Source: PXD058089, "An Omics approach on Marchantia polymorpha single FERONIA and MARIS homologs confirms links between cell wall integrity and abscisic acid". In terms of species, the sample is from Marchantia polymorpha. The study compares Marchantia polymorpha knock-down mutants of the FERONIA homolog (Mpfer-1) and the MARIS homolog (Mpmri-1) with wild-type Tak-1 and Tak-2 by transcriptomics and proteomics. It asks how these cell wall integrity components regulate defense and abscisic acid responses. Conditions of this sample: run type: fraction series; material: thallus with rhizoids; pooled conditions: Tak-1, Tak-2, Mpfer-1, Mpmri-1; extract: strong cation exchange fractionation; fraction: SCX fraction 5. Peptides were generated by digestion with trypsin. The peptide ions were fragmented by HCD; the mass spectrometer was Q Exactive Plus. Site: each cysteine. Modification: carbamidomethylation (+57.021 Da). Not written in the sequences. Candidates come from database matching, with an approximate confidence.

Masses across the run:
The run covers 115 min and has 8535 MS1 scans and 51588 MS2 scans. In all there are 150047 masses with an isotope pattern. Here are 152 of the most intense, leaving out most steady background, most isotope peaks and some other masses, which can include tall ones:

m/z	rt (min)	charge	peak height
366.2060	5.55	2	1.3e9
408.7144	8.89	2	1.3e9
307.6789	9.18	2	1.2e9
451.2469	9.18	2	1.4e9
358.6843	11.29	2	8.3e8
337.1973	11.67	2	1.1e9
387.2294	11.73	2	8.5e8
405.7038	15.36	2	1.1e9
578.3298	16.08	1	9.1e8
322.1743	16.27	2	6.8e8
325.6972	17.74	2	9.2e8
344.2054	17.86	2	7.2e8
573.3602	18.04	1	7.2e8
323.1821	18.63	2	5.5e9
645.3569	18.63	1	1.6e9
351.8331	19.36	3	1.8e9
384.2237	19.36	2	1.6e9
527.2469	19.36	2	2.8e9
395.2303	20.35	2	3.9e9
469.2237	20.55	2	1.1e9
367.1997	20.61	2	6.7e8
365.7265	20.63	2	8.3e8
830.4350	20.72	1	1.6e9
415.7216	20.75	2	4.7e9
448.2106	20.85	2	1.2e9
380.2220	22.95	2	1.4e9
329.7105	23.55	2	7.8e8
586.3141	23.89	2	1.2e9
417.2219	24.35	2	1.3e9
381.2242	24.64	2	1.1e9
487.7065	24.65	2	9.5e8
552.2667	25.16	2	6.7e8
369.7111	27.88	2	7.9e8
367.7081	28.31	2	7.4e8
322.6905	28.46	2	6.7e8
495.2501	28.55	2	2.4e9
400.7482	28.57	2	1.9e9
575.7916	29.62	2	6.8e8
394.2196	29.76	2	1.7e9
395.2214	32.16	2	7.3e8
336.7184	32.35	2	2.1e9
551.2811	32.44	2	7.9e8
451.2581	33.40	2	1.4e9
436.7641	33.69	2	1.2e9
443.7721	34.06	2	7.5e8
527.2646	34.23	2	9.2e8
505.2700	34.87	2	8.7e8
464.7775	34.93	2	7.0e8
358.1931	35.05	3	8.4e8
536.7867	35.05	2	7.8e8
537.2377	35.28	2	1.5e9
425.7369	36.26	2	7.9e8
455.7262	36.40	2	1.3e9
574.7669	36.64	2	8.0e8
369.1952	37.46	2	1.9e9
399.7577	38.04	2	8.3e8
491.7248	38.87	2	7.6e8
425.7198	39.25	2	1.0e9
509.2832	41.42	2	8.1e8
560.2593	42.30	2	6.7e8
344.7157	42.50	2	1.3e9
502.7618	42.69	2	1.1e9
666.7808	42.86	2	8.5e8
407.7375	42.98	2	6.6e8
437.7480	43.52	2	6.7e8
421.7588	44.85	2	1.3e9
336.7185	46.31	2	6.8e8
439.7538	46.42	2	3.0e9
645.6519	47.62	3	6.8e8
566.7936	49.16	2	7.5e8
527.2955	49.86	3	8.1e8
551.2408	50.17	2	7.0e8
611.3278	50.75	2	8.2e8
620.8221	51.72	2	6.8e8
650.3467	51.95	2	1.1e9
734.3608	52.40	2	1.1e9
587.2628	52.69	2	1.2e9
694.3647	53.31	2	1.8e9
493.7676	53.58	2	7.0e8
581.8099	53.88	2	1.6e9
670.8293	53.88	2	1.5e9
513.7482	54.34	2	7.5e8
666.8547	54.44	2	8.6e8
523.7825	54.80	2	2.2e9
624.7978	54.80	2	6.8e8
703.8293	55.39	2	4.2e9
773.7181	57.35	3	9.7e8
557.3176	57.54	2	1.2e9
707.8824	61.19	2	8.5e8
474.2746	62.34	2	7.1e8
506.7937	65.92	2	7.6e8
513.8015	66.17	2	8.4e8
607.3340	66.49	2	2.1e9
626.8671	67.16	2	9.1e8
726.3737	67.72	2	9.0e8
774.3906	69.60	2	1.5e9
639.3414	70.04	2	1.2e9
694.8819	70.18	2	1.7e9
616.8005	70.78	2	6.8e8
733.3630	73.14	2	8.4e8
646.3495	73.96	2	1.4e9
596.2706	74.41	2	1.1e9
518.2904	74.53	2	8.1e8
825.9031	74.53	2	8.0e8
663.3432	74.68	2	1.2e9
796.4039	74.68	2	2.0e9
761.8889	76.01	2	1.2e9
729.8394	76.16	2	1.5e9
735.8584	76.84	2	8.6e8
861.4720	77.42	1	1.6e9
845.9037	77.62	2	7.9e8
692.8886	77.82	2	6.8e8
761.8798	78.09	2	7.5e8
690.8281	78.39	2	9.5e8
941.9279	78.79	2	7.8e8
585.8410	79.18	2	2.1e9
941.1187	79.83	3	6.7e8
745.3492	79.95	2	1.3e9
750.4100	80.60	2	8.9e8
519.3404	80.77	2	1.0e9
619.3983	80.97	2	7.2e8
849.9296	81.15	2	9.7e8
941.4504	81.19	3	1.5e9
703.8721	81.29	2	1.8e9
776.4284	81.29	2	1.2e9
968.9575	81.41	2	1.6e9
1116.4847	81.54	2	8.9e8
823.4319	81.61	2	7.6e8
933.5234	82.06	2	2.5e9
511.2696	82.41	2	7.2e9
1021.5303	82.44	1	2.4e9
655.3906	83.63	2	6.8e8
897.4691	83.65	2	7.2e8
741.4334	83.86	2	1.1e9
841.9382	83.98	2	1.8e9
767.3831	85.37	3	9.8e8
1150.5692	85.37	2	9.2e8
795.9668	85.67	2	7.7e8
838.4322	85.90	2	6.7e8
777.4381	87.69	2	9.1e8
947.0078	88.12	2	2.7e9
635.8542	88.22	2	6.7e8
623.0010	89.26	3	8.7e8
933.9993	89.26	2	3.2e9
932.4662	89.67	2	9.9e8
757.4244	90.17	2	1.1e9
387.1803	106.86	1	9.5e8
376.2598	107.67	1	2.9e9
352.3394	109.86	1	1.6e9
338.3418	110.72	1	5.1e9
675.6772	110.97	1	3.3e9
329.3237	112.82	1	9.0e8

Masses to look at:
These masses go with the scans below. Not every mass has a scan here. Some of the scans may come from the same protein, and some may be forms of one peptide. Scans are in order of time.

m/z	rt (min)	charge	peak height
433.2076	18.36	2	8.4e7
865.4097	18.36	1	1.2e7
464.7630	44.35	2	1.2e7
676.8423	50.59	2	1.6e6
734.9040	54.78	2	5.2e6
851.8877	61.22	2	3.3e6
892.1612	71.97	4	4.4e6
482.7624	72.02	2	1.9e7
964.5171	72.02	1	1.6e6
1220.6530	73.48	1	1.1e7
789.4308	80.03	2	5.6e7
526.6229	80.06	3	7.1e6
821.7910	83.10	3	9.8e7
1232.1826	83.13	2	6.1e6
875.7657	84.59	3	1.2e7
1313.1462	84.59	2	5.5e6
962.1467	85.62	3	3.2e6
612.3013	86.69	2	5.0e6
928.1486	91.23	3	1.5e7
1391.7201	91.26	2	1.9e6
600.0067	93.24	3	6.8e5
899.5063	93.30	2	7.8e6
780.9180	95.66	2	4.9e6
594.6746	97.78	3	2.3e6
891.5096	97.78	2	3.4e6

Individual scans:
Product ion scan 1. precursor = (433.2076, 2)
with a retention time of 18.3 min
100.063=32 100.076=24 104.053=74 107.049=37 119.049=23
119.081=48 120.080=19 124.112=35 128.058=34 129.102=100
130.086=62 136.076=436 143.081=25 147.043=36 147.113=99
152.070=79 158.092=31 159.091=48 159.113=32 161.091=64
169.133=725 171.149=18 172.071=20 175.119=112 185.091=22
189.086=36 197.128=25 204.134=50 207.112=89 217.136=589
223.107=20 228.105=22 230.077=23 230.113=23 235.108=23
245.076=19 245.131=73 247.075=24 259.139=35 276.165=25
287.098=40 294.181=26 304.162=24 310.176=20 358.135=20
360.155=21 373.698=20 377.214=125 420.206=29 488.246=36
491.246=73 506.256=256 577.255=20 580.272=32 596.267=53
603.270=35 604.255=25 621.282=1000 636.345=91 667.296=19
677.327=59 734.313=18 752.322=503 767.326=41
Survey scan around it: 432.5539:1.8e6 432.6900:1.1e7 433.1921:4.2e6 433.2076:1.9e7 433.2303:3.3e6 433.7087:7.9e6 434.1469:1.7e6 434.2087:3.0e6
Annotated peaks: 175.119 is y1 +R; 276.165 is y2 +T; 377.214 is y3 +T; 506.256 is y4 +E; 621.282 is y5 +D; 752.322 is y6 +M; 245.131 is b2 +LM; 360.155 is b3 +D; 158.092 is y1-NH3; 259.139 is y2-NH3; 488.246 is y4-H2O; 603.270 is y5-H2O; 604.255 is y5-NH3; 734.313 is y6-H2O; 217.136 is a2; 245.076 is DE internal; 247.075 is MD internal; 104.053 is imm. M
Proposed sequence: LMDETTR 0.95
Source protein: Glucose-6-phosphate isomerase (Mp_7g05790, A0AAF6BWJ8)

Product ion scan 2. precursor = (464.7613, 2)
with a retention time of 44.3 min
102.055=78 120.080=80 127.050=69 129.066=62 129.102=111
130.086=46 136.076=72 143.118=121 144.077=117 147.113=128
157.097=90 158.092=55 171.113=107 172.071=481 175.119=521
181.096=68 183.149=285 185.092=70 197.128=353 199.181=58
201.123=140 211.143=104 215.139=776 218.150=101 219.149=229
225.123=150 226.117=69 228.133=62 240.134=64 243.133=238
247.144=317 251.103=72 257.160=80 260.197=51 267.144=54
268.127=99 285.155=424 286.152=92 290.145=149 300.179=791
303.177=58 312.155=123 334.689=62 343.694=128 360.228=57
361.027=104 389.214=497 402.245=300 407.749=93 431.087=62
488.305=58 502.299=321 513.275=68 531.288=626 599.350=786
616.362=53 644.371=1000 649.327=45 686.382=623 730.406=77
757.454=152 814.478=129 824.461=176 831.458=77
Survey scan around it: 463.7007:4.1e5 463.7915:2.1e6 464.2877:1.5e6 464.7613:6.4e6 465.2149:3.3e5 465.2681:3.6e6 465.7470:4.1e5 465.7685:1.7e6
Annotated peaks: 175.119 is y1 +R; 303.177 is y2 +Q; 402.245 is y3 +V; 531.288 is y4 +E; 644.371 is y5 +L; 757.454 is y6 +L; 814.478 is y7 +G; 172.071 is b2 +NG; 285.155 is b3 +L; 158.092 is y1-NH3; 286.152 is y2-NH3; 513.275 is y4-H2O; 267.144 is b3-H2O; 268.127 is b3-NH3; 144.077 is a2; 257.160 is a3; 102.055 is imm. E
Proposed sequence: NGLLEVQR 0.90
Source protein: Glucose-6-phosphate isomerase (Mp_7g05790, A0AAF6BWJ8)

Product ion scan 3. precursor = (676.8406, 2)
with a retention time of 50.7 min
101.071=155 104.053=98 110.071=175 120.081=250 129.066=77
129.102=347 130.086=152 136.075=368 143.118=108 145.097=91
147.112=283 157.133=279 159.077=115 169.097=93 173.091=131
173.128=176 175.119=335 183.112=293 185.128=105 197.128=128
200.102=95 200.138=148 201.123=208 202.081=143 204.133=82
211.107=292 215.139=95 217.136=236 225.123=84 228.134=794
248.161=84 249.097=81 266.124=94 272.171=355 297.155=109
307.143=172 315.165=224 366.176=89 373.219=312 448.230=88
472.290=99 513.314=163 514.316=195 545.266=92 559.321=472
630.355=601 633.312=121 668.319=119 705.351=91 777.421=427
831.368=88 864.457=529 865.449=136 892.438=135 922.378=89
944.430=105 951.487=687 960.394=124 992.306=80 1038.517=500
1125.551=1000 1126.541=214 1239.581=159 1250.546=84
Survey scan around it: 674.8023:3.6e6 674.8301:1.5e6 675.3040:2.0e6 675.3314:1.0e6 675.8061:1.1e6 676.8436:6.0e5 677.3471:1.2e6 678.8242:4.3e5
Annotated peaks: 175.119 is y1 +R; 272.171 is y2 +P; 373.219 is y3 +T; 472.290 is y4 +V; 559.321 is y5 +S; 630.355 is y6 +A; 777.421 is y7 +F; 864.457 is y8 +S; 951.487 is y9 +S; 1038.517 is y10 +S; 1125.551 is y11 +S; 1239.581 is y12 +N; 228.134 is b2 +LN; 315.165 is b3 +S; 211.107 is b2-NH3; 297.155 is b3-H2O; 200.138 is a2; 159.077 is AS internal; 173.128 is VT-CO internal; 183.112 is VT-H2O internal; 201.123 is VT internal; 202.081 is NS internal; 120.081 is imm. F
Proposed sequence: LNSSSSFASVTPR 0.90
Source protein: ZZ-type domain-containing protein (AXG93_1962s1510, A0A176WEE7)

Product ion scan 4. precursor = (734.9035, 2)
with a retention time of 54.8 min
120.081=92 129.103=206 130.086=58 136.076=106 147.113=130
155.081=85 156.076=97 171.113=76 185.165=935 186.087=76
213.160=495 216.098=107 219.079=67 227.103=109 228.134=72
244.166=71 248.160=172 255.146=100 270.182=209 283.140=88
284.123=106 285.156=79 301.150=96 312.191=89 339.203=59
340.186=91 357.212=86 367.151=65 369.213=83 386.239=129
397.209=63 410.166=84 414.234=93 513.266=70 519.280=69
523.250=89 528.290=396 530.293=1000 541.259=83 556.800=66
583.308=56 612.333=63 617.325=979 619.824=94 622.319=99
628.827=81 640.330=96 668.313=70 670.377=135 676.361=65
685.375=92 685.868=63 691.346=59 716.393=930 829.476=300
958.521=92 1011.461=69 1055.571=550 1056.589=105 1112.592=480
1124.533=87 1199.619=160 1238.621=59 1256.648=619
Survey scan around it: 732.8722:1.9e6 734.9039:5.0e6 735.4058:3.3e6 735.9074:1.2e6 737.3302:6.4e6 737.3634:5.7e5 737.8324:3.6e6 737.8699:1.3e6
Annotated peaks: 147.113 is y1 +K; 248.160 is y2 +T; 530.293 is y5 +PGQ; 617.325 is y6 +S; 716.393 is y7 +V; 829.476 is y8 +I; 958.521 is y9 +E; 1055.571 is y10 +P; 528.290 is y10++; 1112.592 is y11 +G; 556.800 is y11++; 1199.619 is y12 +S; 1256.648 is y13 +G; 628.827 is y13++; 685.375 is y14++ +L; 213.160 is b2 +VL; 270.182 is b3 +G; 357.212 is b4 +S; 414.234 is b5 +G; 640.330 is b7 +PE; 129.103 is y1-H2O; 130.086 is y1-NH3; 513.266 is y5-NH3; 519.280 is y10-H2O++; 619.824 is y13-H2O++; 676.361 is y14-H2O++; 339.203 is b4-H2O; 622.319 is b7-H2O; 185.165 is a2; 386.239 is a5; 612.333 is a7; 155.081 is GP internal; 171.113 is LG internal; 186.087 is GQ internal; 227.103 is PE internal; 283.140 is PGQ internal; 284.123 is GPE internal; 340.186 is PEI internal; 397.209 is GPEI internal
Proposed sequence: VLGSGPEIVSPGQTK 0.99
Source protein: ZZ-type domain-containing protein (AXG93_1962s1510, A0A176WEE7)

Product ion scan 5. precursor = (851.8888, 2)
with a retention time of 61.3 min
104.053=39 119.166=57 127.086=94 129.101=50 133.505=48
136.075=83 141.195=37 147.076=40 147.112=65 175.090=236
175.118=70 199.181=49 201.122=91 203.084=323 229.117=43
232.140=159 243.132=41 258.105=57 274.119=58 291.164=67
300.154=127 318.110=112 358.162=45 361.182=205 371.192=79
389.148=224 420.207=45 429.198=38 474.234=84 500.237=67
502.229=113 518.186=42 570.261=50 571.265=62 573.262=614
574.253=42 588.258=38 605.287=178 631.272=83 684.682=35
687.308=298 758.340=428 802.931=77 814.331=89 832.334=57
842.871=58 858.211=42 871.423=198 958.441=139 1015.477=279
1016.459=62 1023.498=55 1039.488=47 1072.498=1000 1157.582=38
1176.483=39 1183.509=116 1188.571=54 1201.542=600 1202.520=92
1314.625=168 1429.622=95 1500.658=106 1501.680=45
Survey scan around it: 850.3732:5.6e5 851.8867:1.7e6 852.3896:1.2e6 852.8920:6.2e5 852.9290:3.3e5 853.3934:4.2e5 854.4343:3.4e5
Annotated peaks: 175.118 is y1 +R; 232.140 is y2 +G; 361.182 is y3 +E; 573.262 is y5 +PD; 687.308 is y6 +N; 758.340 is y7 +A; 871.423 is y8 +I; 1015.477 is y10 +GS; 1072.498 is y11 +G; 1201.542 is y12 +E; 1314.625 is y13 +L; 203.084 is b2 +AM; 274.119 is b3 +A; 389.148 is b4 +D; 502.229 is b5 +L; 631.272 is b6 +E; 1016.459 is b11; 814.331 is b9-H2O; 175.090 is a2; 474.234 is a5; 201.122 is SI internal; 229.117 is DL internal; 243.132 is LE internal; 300.154 is ADL internal; 318.110 is MAD internal; 358.162 is DLE internal; 429.198 is ADLE internal; 104.053 is imm. M
Proposed sequence: AMADLEGGSIANPDEGR 0.99
Source protein: Glucose-6-phosphate isomerase (Mp_7g05790, A0AAF6BWJ8)

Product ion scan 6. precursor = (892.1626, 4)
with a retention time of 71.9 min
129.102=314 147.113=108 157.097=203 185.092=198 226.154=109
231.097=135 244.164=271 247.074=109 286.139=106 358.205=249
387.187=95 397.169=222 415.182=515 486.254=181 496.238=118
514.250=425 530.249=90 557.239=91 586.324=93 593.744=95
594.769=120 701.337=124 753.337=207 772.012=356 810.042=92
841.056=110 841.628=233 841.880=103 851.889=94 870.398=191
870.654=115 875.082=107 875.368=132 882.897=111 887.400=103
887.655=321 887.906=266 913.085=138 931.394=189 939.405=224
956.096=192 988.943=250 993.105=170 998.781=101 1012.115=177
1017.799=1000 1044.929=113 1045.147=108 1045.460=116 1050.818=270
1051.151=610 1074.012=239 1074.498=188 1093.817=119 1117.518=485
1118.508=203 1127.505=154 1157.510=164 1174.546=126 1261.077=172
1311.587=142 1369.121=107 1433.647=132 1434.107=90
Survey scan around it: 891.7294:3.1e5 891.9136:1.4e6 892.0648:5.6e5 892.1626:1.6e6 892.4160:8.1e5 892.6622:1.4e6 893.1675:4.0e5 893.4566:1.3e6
Annotated peaks: 147.113 is y1 +K; 244.164 is y2 +P; 358.205 is y3 +N; 586.324 is y5 +ID; 701.337 is y6 +D; 931.394 is y8 +DD; 530.249 is y9++ +K; 594.769 is y10++ +E; 753.337 is y13++ +STE; 875.368 is y15++ +ED; 939.405 is y16++ +K; 988.943 is y17++ +V; 1117.518 is y20++ +SGI; 1261.077 is y23++ +SSL; 841.056 is y23+++; 1369.121 is y25++ +DT; 913.085 is y25+++; 1433.647 is y26++ +E; 956.096 is y26+++; 998.781 is y27+++ +Q; 1017.799 is y28+++ +G; 1050.818 is y29+++ +V; 1093.817 is y30+++ +E; 1127.505 is y31+++ +T; 185.092 is b2 +SP; 286.139 is b3 +T; 415.182 is b4 +E; 514.250 is b5 +V; 1074.012 is b21++; 129.102 is y1-H2O; 226.154 is y2-H2O; 397.169 is b4-H2O; 496.238 is b5-H2O; 157.097 is a2; 387.187 is a4; 486.254 is a5; 887.400 is parent-H2O++++; 887.655 is parent-NH3++++; 231.097 is TE internal; 887.906 is parent-NH3++++ iso1; 1051.151 is y29+++ iso1
Proposed sequence: SPTEVGQEDTSSLSGIVKEDSTEEKDDDIDNPK via the M+1 peak 0.99
Source protein: ZZ-type domain-containing protein (AXG93_1962s1510, A0A176WEE7)

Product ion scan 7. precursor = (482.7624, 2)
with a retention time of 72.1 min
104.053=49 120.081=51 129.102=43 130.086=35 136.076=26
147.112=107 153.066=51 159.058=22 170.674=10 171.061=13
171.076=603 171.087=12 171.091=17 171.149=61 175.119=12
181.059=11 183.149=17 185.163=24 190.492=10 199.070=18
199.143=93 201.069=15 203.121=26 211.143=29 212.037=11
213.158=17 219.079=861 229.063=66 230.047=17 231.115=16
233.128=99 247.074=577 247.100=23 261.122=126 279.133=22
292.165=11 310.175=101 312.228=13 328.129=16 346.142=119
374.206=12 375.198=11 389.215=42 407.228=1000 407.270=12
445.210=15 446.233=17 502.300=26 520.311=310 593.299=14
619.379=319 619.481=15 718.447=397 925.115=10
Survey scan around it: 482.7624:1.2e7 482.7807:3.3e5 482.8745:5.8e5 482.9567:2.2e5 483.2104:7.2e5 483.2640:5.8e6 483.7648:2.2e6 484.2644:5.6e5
Annotated peaks: 147.112 is y1 +K; 310.175 is y2 +Y; 407.228 is y3 +P; 520.311 is y4 +L; 619.379 is y5 +V; 718.447 is y6 +V; 247.074 is b2 +DM; 346.142 is b3 +V; 445.210 is b4 +V; 129.102 is y1-H2O; 130.086 is y1-NH3; 292.165 is y2-H2O; 389.215 is y3-H2O; 502.300 is y4-H2O; 229.063 is b2-H2O; 328.129 is b3-H2O; 219.079 is a2; 171.149 is VV-CO internal; 183.149 is LP-CO internal; 185.163 is VL-CO internal; 199.143 is VV internal; 203.121 is MV-CO internal; 211.143 is LP internal; 213.158 is VL internal; 231.115 is MV internal; 233.128 is PY-CO internal; 261.122 is PY internal; 312.228 is VVL internal; 374.206 is LPY internal; 104.053 is imm. M; 136.076 is imm. Y
Proposed sequence: DMVVLPYK 0.99
Source protein: Glucose-6-phosphate isomerase (Mp_7g05790, A0AAF6BWJ8)

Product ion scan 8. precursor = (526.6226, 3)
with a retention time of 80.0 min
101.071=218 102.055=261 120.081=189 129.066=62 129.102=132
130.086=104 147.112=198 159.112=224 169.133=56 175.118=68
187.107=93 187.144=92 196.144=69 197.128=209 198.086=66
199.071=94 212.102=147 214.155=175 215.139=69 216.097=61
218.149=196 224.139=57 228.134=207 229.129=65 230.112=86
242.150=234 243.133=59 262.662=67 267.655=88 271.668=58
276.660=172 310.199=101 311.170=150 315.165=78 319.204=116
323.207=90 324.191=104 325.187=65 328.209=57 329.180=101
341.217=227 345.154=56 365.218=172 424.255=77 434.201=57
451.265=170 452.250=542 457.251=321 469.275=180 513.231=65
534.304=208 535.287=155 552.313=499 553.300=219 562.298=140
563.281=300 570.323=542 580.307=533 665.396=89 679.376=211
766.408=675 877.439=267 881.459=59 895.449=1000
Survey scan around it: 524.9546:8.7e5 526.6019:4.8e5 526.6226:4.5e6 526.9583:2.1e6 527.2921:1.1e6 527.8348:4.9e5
Annotated peaks: 147.112 is y1 +K; 218.149 is y2 +A; 365.218 is y3 +F; 452.250 is y4 +S; 580.307 is y5 +Q; 679.376 is y6 +V; 766.408 is y7 +S; 895.449 is y8 +E; 242.150 is b2 +QI; 341.217 is b3 +V; 469.275 is b4 +Q; 570.323 is b5 +T; 129.102 is y1-H2O; 130.086 is y1-NH3; 562.298 is y5-H2O; 563.281 is y5-NH3; 877.439 is y8-H2O; 224.139 is b2-H2O; 323.207 is b3-H2O; 324.191 is b3-NH3; 451.265 is b4-H2O; 552.313 is b5-H2O; 553.300 is b5-NH3; 665.396 is b6-H2O; 101.071 is a1; 214.155 is a2; 159.112 is SV-CO internal; 187.107 is SV internal; 187.144 is TI-CO internal; 197.128 is TI-H2O internal; 198.086 is QS-H2O internal; 212.102 is QT-H2O internal; 215.139 is TI internal; 216.097 is QS internal; 228.134 is VQ internal; 230.112 is QT internal; 243.133 is IE internal; 311.170 is VQT-H2O internal; 315.165 is SVQ internal; 329.180 is VQT internal; 434.201 is QSFA internal; 102.055 is imm. E; 120.081 is imm. F
Proposed sequence: QIVQTIESVQSFAK 0.99
Source protein: Glucose-6-phosphate isomerase (Mp_7g05790, A0AAF6BWJ8)

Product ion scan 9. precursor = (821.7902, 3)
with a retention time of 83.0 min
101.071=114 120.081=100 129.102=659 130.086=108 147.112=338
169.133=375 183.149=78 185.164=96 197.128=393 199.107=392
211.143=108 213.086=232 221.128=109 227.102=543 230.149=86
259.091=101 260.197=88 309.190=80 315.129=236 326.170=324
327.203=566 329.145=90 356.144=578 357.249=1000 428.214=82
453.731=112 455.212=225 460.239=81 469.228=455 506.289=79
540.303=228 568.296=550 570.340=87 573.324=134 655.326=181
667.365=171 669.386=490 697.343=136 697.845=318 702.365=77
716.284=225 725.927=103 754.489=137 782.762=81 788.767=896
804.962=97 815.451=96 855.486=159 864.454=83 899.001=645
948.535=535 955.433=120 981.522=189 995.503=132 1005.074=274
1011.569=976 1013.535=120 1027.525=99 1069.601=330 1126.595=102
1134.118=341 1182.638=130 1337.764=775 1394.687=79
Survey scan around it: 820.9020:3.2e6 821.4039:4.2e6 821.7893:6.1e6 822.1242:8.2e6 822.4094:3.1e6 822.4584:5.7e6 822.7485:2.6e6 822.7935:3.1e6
Annotated peaks: 147.112 is y1 +K; 260.197 is y2 +L; 357.249 is y3 +P; 573.324 is y5 +TD; 702.365 is y6 +E; 815.451 is y7 +L; 1011.569 is y9 +PV; 506.289 is y9++; 570.340 is y10++ +K; 1337.764 is y12 +PT; 669.386 is y12++; 725.927 is y13++ +L; 804.962 is y15++ +SA; 855.486 is y16++ +T; 899.001 is y17++ +S; 948.535 is y18++ +V; 1005.074 is y19++ +L; 1069.601 is y20++ +E; 1134.118 is y21++ +E; 1182.638 is y22++ +P; 788.767 is y22+++; 197.128 is b2 +VP; 326.170 is b3 +E; 455.212 is b4 +E; 568.296 is b5 +L; 667.365 is b6 +V; 1126.595 is b11; 129.102 is y1-H2O; 130.086 is y1-NH3; 995.503 is b10-H2O; 169.133 is a2; 540.303 is a5; 183.149 is LP-CO internal; 199.107 is PT internal; 211.143 is LP internal; 213.086 is DP internal; 227.102 is PE internal; 230.149 is TK internal; 259.091 is EE internal; 309.190 is PTK-H2O internal; 327.203 is PTK internal; 356.144 is PEE internal; 469.228 is PEEL internal; 655.326 is PEELVS internal
Proposed sequence: VPEELVSTSALPTKPVLETDPLK 0.99
Source protein: Glucose-6-phosphate isomerase (Mp_7g05790, A0AAF6BWJ8)

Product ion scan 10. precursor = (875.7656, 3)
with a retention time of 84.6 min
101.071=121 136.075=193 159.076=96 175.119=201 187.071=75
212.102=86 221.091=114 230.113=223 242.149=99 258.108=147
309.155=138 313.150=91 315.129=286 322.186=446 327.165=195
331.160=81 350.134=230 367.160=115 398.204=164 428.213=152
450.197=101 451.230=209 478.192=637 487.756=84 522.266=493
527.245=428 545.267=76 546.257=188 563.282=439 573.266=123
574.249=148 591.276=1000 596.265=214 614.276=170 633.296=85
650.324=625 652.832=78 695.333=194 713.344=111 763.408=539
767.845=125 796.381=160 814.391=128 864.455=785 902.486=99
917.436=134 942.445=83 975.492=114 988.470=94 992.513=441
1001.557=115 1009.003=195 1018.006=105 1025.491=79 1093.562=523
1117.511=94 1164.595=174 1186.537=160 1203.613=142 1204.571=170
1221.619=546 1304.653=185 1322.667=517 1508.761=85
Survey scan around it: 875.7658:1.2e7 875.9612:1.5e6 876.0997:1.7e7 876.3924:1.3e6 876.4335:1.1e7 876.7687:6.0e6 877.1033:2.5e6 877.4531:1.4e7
Annotated peaks: 175.119 is y1 +R; 322.186 is y2 +F; 451.230 is y3 +E; 522.266 is y4 +A; 650.324 is y5 +Q; 763.408 is y6 +I; 864.455 is y7 +T; 992.513 is y8 +Q; 1093.562 is y9 +T; 1164.595 is y10 +A; 1221.619 is y11 +G; 1322.667 is y12 +T; 1508.761 is y14 +SV; 1018.006 is y19++; 221.091 is b2 +YG; 350.134 is b3 +E; 478.192 is b4 +Q; 591.276 is b5 +I; 917.436 is b8 +PTQ; 988.470 is b9 +A; 1117.511 is b10 +E; 633.296 is y5-NH3; 975.492 is y8-NH3; 487.756 is y8-H2O++; 1203.613 is y11-H2O; 1304.653 is y12-H2O; 652.832 is y12-H2O++; 1009.003 is y19-H2O++; 573.266 is b5-H2O; 574.249 is b5-NH3; 1186.537 is b11-H2O; 450.197 is a4; 563.282 is a5; 159.076 is TG internal; 187.071 is GE internal; 212.102 is TQ-H2O internal; 230.113 is TQ internal; 242.149 is QI internal; 258.108 is EQ internal; 309.155 is PTQ-H2O internal; 313.150 is TQT-H2O internal; 315.129 is GEQ internal; 327.165 is PTQ internal; 331.160 is TQT internal; 398.204 is PTQA internal; 428.213 is GEQI internal; 527.245 is PTQAE internal; 614.276 is PTQAES internal; 101.071 is imm. Q; 136.075 is imm. Y
Proposed sequence: YGEQIPTQAESVTGATQTIQAEFR 0.99
Source protein: Uncharacterized protein (Mp_5g06930, A0AAF6BFR5)

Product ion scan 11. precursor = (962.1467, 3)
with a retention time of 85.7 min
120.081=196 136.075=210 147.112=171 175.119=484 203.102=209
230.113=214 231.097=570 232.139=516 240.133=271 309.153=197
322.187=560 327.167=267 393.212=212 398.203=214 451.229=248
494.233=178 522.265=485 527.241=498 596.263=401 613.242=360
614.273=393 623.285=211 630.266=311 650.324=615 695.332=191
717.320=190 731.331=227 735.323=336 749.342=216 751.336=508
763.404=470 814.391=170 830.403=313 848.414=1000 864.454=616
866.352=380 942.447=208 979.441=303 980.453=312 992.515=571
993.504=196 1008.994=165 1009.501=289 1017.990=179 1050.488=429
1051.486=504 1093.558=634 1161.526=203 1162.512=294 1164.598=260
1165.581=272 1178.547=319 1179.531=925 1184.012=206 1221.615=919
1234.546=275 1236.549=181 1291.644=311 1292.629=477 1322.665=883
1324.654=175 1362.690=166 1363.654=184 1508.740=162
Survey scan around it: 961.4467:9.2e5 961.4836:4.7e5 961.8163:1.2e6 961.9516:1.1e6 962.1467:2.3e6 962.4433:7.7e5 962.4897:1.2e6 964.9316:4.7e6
Annotated peaks: 175.119 is y1 +R; 322.187 is y2 +F; 451.229 is y3 +E; 522.265 is y4 +A; 650.324 is y5 +Q; 763.404 is y6 +I; 864.454 is y7 +T; 992.515 is y8 +Q; 1093.558 is y9 +T; 1164.598 is y10 +A; 1221.615 is y11 +G; 1322.665 is y12 +T; 735.323 is b7; 848.414 is b8 +I; 1008.994 is y19-H2O++; 1009.501 is y19-NH3++; 240.133 is b3-H2O; 717.320 is b7-H2O; 830.403 is b8-H2O; 230.113 is TQ internal; 309.153 is PTQ-H2O internal; 327.167 is PTQ internal; 398.203 is PTQA internal; 527.241 is PTQAE internal; 614.273 is PTQAES internal; 120.081 is imm. F; 136.075 is imm. Y
Proposed sequence: VSAYGEQIPTQAESVTGATQTIQAEFR via the M+2 peak 0.99
Source protein: Uncharacterized protein (Mp_5g06930, A0AAF6BFR5)

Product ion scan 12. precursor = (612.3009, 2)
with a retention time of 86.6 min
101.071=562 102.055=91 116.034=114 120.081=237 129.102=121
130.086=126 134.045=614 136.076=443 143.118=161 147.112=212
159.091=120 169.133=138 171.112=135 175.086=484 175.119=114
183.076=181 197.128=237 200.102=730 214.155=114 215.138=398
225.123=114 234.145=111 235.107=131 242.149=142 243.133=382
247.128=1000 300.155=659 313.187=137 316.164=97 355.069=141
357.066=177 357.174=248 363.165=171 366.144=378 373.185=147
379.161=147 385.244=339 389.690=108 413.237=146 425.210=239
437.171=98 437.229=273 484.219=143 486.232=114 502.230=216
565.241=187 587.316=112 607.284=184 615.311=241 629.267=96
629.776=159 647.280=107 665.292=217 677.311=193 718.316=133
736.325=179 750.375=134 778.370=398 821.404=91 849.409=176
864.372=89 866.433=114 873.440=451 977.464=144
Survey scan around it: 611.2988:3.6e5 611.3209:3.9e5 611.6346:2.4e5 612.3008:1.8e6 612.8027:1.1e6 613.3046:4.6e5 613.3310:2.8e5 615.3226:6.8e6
Annotated peaks: none made
Proposed sequence: no reliable match

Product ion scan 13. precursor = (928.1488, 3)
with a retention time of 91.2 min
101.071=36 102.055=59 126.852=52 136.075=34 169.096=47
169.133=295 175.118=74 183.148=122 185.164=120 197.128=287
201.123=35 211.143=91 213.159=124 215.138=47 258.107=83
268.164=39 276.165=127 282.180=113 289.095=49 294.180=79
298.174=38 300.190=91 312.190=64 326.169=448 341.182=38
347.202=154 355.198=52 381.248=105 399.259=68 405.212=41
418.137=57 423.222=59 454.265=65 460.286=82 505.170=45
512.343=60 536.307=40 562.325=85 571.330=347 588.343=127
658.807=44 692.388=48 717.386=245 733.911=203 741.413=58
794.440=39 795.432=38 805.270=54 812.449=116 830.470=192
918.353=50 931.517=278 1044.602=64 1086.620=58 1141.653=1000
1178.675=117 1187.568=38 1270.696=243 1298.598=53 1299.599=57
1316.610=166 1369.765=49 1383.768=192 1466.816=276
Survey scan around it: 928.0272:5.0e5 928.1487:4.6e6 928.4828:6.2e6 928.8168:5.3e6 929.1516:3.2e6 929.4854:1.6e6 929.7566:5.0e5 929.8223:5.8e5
Annotated peaks: 175.118 is y1 +R; 276.165 is y2 +T; 347.202 is y3 +A; 460.286 is y4 +I; 588.343 is y5 +Q; 717.386 is y6 +E; 830.470 is y7 +L; 931.517 is y8 +T; 1044.602 is y9 +L; 1141.653 is y10 +P; 571.330 is y10++; 1270.696 is y11 +E; 1369.765 is y12 +V; 1466.816 is y13 +P; 733.911 is y13++; 213.159 is b2 +VL; 300.190 is b3 +S; 399.259 is b4 +V; 512.343 is b5 +L; 741.413 is b7 +ND; 812.449 is b8 +A; 1187.568 is b11 +SCQ; 1316.610 is b12 +E; 562.325 is y10-H2O++; 282.180 is b3-H2O; 381.248 is b4-H2O; 794.440 is b8-H2O; 1298.598 is b12-H2O; 185.164 is a2; 169.133 is PV-CO internal; 183.148 is PL-CO internal; 197.128 is PV internal; 201.123 is LS internal; 211.143 is PL internal; 215.138 is LT internal; 258.107 is QE internal; 289.095 is CQ internal; 294.180 is PLT-H2O internal; 312.190 is PLT internal; 326.169 is EPV internal; 418.137 is CQE internal; 423.222 is PVEP internal; 505.170 is SCQE internal; 536.307 is PVEPL internal; 101.071 is imm. Q; 102.055 is imm. E; 1299.599 is b12-H2O iso1
Proposed sequence: VLSVLNDASCQEPVEPLTLEQIATR 0.99
Source protein: Glucose-6-phosphate isomerase (Mp_7g05790, A0AAF6BWJ8)

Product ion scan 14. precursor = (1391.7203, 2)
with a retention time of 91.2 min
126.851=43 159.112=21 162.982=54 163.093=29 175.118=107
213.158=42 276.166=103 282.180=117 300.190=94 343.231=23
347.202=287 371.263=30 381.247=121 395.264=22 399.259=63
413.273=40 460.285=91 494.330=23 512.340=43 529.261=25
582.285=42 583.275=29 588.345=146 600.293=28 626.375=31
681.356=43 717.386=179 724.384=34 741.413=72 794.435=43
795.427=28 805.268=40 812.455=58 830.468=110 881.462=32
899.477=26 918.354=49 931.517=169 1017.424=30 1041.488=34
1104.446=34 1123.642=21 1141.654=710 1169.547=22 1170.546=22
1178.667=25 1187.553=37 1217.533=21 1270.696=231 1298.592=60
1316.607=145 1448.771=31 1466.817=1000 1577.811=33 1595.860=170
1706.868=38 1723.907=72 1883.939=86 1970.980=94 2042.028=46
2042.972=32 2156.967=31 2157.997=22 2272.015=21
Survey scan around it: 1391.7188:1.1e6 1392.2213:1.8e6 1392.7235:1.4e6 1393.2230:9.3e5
Same neutral mass as scan 13, at another charge and at about the same time. Shared peaks include scan 13's y4, y5, y6, y7, y8, y10, y11 and y13.
Annotated peaks: 175.118 is y1 +R; 276.166 is y2 +T; 347.202 is y3 +A; 460.285 is y4 +I; 588.345 is y5 +Q; 717.386 is y6 +E; 830.468 is y7 +L; 931.517 is y8 +T; 1141.654 is y10 +PL; 1270.696 is y11 +E; 1466.817 is y13 +PV; 1595.860 is y14 +E; 1723.907 is y15 +Q; 1883.939 is y16 +C; 1970.980 is y17 +S; 2042.028 is y18 +A; 213.158 is b2 +VL; 300.190 is b3 +S; 399.259 is b4 +V; 512.340 is b5 +L; 741.413 is b7 +ND; 812.455 is b8 +A; 899.477 is b9 +S; 1316.607 is b12 +CQE; 1123.642 is y10-H2O; 282.180 is b3-H2O; 381.247 is b4-H2O; 494.330 is b5-H2O; 724.384 is b7-NH3; 794.435 is b8-H2O; 795.427 is b8-NH3; 881.462 is b9-H2O; 1041.488 is b10-H2O; 1169.547 is b11-H2O; 1170.546 is b11-NH3; 1298.592 is b12-H2O; 371.263 is a4; 413.273 is LSVL internal
Proposed sequence: VLSVLNDASCQEPVEPLTLEQIATR 0.99
Source protein: Glucose-6-phosphate isomerase (Mp_7g05790, A0AAF6BWJ8)

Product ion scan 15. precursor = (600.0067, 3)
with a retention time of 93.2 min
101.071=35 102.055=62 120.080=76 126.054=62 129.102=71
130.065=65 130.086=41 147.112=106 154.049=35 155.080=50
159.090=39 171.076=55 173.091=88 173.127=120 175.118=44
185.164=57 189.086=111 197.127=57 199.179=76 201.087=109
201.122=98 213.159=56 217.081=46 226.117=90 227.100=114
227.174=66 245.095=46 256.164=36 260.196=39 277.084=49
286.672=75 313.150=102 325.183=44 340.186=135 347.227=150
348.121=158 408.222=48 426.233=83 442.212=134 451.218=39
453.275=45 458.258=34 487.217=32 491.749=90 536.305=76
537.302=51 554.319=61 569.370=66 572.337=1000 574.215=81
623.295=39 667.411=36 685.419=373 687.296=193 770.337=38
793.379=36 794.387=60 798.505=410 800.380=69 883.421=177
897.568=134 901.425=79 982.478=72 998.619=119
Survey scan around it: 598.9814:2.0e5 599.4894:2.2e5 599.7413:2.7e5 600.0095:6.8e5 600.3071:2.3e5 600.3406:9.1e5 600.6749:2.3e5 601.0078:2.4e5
Annotated peaks: 147.112 is y1 +K; 260.196 is y2 +L; 347.227 is y3 +S; 572.337 is y5 +PQ; 286.672 is y5++; 685.419 is y6 +L; 798.505 is y7 +I; 897.568 is y8 +V; 998.619 is y9 +T; 201.087 is b2 +AE; 348.121 is b3 +M[+15.9949]; 574.215 is b5 +PE; 687.296 is b6 +L; 800.380 is b7 +L; 901.425 is b8 +T; 129.102 is y1-H2O; 130.086 is y1-NH3; 458.258 is y4-NH3; 667.411 is y6-H2O; 883.421 is b8-H2O; 982.478 is b9-H2O; 173.091 is a2; 173.127 is TV-CO internal; 185.164 is VI-CO internal; 199.179 is LL-CO internal; 201.122 is TV internal; 213.159 is VI internal; 226.117 is PQ internal; 227.100 is PE internal; 227.174 is LL internal; 245.095 is M[+15.9949]P internal; 277.084 is EM[+15.9949] internal; 313.150 is PQS internal; 340.186 is PEL internal; 426.233 is LPQS internal; 487.217 is M[+15.9949]PEL internal; 554.319 is PELLT internal; 101.071 is imm. Q; 102.055 is imm. E
Proposed sequence: AEM[+15.9949]PELLTVILPQSLK 0.99
Source protein: Uncharacterized protein (Mp_5g06930, A0AAF6BFR5)

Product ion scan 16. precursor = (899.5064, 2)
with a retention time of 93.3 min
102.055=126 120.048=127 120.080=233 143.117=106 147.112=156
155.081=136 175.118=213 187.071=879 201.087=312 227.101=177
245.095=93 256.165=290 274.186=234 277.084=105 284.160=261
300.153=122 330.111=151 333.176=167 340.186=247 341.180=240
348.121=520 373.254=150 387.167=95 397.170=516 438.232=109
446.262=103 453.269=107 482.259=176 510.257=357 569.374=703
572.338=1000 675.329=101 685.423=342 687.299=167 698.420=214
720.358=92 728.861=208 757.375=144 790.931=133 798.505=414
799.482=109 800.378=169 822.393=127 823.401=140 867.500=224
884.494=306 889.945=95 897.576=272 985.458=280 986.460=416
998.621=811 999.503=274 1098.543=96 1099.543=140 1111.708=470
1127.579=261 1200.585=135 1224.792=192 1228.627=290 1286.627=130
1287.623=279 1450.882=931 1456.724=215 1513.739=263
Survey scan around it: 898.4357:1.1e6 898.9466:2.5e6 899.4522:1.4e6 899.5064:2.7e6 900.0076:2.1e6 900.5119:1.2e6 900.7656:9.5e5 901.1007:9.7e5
The same neutral mass as scan 15, at another charge and at about the same time. Shared peaks include that scan's b6, b7, y1, y5, y6, y7, y8 and y9.
Annotated peaks: 147.112 is y1 +K; 572.338 is y5; 685.423 is y6 +L; 798.505 is y7 +I; 897.576 is y8 +V; 998.621 is y9 +T; 1111.708 is y10 +L; 1224.792 is y11 +L; 1450.882 is y13 +PE; 201.087 is b2 +AE; 348.121 is b3 +M[+15.9949]; 687.299 is b6 +PEL; 800.378 is b7 +L; 330.111 is b3-H2O; 867.500 is parent-CH4SO++; 340.186 is PEL internal; 453.269 is PELL internal; 102.055 is imm. E
Proposed sequence: AEM[+15.9949]PELLTVILPQSLK 0.99
Source protein: Uncharacterized protein (Mp_5g06930, A0AAF6BFR5)

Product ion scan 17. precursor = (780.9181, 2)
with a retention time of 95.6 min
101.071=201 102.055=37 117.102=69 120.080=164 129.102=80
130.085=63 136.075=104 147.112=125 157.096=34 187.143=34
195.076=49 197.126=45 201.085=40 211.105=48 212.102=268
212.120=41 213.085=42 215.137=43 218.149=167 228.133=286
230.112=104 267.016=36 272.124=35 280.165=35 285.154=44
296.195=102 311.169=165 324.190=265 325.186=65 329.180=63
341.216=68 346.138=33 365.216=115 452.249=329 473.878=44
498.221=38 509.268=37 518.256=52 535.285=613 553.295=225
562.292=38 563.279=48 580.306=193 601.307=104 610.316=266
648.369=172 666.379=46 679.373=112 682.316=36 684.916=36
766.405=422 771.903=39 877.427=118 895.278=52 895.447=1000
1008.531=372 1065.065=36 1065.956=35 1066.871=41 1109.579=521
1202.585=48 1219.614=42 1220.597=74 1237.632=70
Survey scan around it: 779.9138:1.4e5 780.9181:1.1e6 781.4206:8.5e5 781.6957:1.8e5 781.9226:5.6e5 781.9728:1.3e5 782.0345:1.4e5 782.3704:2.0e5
Compared with scan 8, the neutral mass is about 17.02 Da lighter. Recurring here: that scan's y1, y2, y3, y5, y6, y7 and y8. Moved by the same mass: that scan's b3 to 324.190, b4 to 452.249, b5 to 553.295.
Annotated peaks: 147.112 is y1 +K; 218.149 is y2 +A; 365.216 is y3 +F; 580.306 is y5 +QS; 679.373 is y6 +V; 766.405 is y7 +S; 895.447 is y8 +E; 1008.531 is y9 +I; 1237.632 is y11 +QT; 324.190 is b3 +[-17.0265]-QIV; 452.249 is b4 +Q; 553.295 is b5 +T; 666.379 is b6 +I; 1109.579 is b10; 129.102 is y1-H2O; 130.085 is y1-NH3; 562.292 is y5-H2O; 563.279 is y5-NH3; 610.316 is y11-H2O++; 535.285 is b5-H2O; 648.369 is b6-H2O; 197.126 is a2; 296.195 is a3; 771.903 is parent-H2O++; 187.143 is TI-CO internal; 212.102 is QT-H2O internal; 215.137 is TI internal; 228.133 is VQ internal; 230.112 is QT internal; 311.169 is VQT-H2O internal; 329.180 is VQT internal; 341.216 is IVQ internal; 101.071 is imm. Q; 102.055 is imm. E; 120.080 is imm. F
Proposed sequence: [-17.0265]-QIVQTIESVQSFAK 0.99
Source protein: Glucose-6-phosphate isomerase (Mp_7g05790, A0AAF6BWJ8)

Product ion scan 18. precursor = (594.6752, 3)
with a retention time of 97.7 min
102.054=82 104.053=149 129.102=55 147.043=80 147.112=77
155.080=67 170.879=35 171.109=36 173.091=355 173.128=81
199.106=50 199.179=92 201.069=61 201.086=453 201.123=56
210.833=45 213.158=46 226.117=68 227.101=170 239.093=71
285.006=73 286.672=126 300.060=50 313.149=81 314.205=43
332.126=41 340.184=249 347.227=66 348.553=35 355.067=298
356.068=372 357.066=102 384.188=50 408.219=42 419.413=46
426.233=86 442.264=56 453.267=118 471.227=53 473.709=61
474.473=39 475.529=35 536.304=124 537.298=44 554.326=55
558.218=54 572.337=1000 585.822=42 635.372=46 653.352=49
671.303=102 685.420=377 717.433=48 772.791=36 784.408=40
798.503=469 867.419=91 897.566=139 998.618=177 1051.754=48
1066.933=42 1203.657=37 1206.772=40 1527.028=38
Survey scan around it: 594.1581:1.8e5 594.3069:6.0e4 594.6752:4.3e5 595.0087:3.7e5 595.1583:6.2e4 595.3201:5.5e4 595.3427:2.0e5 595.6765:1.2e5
Against scan 16, this peptide measures about 15.99 Da lighter. Recurring here: that scan's b2, y1, y5, y6, y7, y8 and y9. Moved by the same mass: that scan's b3 to 332.126, b6 to 671.303.
Annotated peaks: 147.112 is y1 +K; 347.227 is y3 +SL; 572.337 is y5 +PQ; 286.672 is y5++; 685.420 is y6 +L; 798.503 is y7 +I; 897.566 is y8 +V; 998.618 is y9 +T; 201.086 is b2 +AE; 332.126 is b3 +M; 558.218 is b5 +PE; 671.303 is b6 +L; 129.102 is y1-H2O; 554.326 is y5-H2O; 1206.772 is y11-H2O; 717.433 is y13-NH3++; 867.419 is b8-H2O; 173.091 is a2; 173.128 is TV-CO internal; 199.106 is PE-CO internal; 201.123 is TV internal; 213.158 is VI internal; 226.117 is PQ internal; 227.101 is PE internal; 313.149 is PQS internal; 314.205 is LTV internal; 340.184 is PEL internal; 426.233 is LPQS internal; 453.267 is PELL internal; 471.227 is MPEL internal; 102.054 is imm. E; 104.053 is imm. M
Proposed sequence: AEMPELLTVILPQSLK 0.99
Source protein: Uncharacterized protein (Mp_5g06930, A0AAF6BFR5)

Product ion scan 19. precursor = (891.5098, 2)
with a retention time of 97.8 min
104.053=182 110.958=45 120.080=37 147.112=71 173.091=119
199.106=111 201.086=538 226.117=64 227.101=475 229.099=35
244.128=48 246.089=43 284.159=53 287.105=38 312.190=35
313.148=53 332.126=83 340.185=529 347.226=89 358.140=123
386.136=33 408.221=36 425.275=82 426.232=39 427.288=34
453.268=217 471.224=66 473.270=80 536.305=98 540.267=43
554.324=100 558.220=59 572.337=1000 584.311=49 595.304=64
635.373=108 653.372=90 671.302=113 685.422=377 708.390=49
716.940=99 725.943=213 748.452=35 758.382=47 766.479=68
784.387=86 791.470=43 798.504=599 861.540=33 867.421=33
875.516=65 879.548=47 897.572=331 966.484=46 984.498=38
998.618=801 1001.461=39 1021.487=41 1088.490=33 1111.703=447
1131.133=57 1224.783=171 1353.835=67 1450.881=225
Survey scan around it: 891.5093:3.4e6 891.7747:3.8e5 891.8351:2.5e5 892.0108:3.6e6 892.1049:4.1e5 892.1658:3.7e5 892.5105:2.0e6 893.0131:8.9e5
The same neutral mass as scan 18, in a different charge state and at about the same time. The peaks in common include that scan's b6, y1, y3, y5, y6, y7, y8 and y9.
Annotated peaks: 147.112 is y1 +K; 347.226 is y3 +SL; 572.337 is y5 +PQ; 685.422 is y6 +L; 798.504 is y7 +I; 897.572 is y8 +V; 998.618 is y9 +T; 1111.703 is y10 +L; 1224.783 is y11 +L; 1353.835 is y12 +E; 1450.881 is y13 +P; 725.943 is y13++; 791.470 is y14++ +M; 201.086 is b2 +AE; 332.126 is b3 +M; 558.220 is b5 +PE; 671.302 is b6 +L; 784.387 is b7 +L; 984.498 is b9 +TV; 554.324 is y5-H2O; 716.940 is y13-H2O++; 867.421 is b8-H2O; 966.484 is b9-H2O; 173.091 is a2; 199.106 is PE-CO internal; 226.117 is PQ internal; 227.101 is PE internal; 229.099 is MP internal; 313.148 is PQS internal; 340.185 is PEL internal; 358.140 is EMP internal; 426.232 is LPQS internal; 427.288 is LLTV internal; 453.268 is PELL internal; 471.224 is MPEL internal; 104.053 is imm. M
Proposed sequence: AEMPELLTVILPQSLK 0.99
Source protein: Uncharacterized protein (Mp_5g06930, A0AAF6BFR5)

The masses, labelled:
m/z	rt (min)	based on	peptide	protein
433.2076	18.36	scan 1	LMDETTR	Glucose-6-phosphate isomerase (A0AAF6BWJ8)
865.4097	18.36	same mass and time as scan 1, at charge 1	LMDETTR	Glucose-6-phosphate isomerase (A0AAF6BWJ8)
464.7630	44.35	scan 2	NGLLEVQR	Glucose-6-phosphate isomerase (A0AAF6BWJ8)
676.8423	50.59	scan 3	LNSSSSFASVTPR	ZZ-type domain-containing protein (A0A176WEE7)
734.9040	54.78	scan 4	VLGSGPEIVSPGQTK	ZZ-type domain-containing protein (A0A176WEE7)
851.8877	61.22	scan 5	AMADLEGGSIANPDEGR	Glucose-6-phosphate isomerase (A0AAF6BWJ8)
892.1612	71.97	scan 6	SPTEVGQEDTSSLSGIVKEDSTEEKDDDIDNPK via the M+1 peak	ZZ-type domain-containing protein (A0A176WEE7)
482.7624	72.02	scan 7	DMVVLPYK	Glucose-6-phosphate isomerase (A0AAF6BWJ8)
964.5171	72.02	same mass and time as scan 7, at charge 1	DMVVLPYK	Glucose-6-phosphate isomerase (A0AAF6BWJ8)
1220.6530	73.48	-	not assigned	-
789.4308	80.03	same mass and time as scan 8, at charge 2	QIVQTIESVQSFAK	Glucose-6-phosphate isomerase (A0AAF6BWJ8)
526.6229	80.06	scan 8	QIVQTIESVQSFAK	Glucose-6-phosphate isomerase (A0AAF6BWJ8)
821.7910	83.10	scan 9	VPEELVSTSALPTKPVLETDPLK	Glucose-6-phosphate isomerase (A0AAF6BWJ8)
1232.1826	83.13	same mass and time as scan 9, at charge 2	VPEELVSTSALPTKPVLETDPLK	Glucose-6-phosphate isomerase (A0AAF6BWJ8)
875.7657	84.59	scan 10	YGEQIPTQAESVTGATQTIQAEFR	Uncharacterized protein (A0AAF6BFR5)
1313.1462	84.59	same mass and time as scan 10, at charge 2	YGEQIPTQAESVTGATQTIQAEFR	Uncharacterized protein (A0AAF6BFR5)
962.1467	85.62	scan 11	VSAYGEQIPTQAESVTGATQTIQAEFR via the M+2 peak	Uncharacterized protein (A0AAF6BFR5)
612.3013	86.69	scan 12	not assigned	-
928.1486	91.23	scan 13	VLSVLNDASCQEPVEPLTLEQIATR	Glucose-6-phosphate isomerase (A0AAF6BWJ8)
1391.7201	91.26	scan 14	VLSVLNDASCQEPVEPLTLEQIATR	Glucose-6-phosphate isomerase (A0AAF6BWJ8)
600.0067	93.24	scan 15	AEM[+15.9949]PELLTVILPQSLK	Uncharacterized protein (A0AAF6BFR5)
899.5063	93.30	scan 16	AEM[+15.9949]PELLTVILPQSLK	Uncharacterized protein (A0AAF6BFR5)
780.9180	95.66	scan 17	[-17.0265]-QIVQTIESVQSFAK	Glucose-6-phosphate isomerase (A0AAF6BWJ8)
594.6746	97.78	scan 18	AEMPELLTVILPQSLK	Uncharacterized protein (A0AAF6BFR5)
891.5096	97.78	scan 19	AEMPELLTVILPQSLK	Uncharacterized protein (A0AAF6BFR5)

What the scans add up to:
- Scans 1, 2, 5, 7, 8, 9, 13, 14 and 17: 7 peptides of Glucose-6-phosphate isomerase (Mp_7g05790, A0AAF6BWJ8). These scans cover residues 80-102, 146-162, 183-196, 285-292, 365-371, 398-405 and 568-592 of its 662 residues.
- Scans 3, 4 and 6: 3 peptides of ZZ-type domain-containing protein (AXG93_1962s1510, A0A176WEE7). These scans cover residues 559-573, 581-613 and 672-684 of its 804 residues.
- Scans 10, 11, 15, 16, 18 and 19: 3 peptides of Uncharacterized protein (Mp_5g06930, A0AAF6BFR5). These scans cover residues 100-126 and 197-212 of its 288 residues.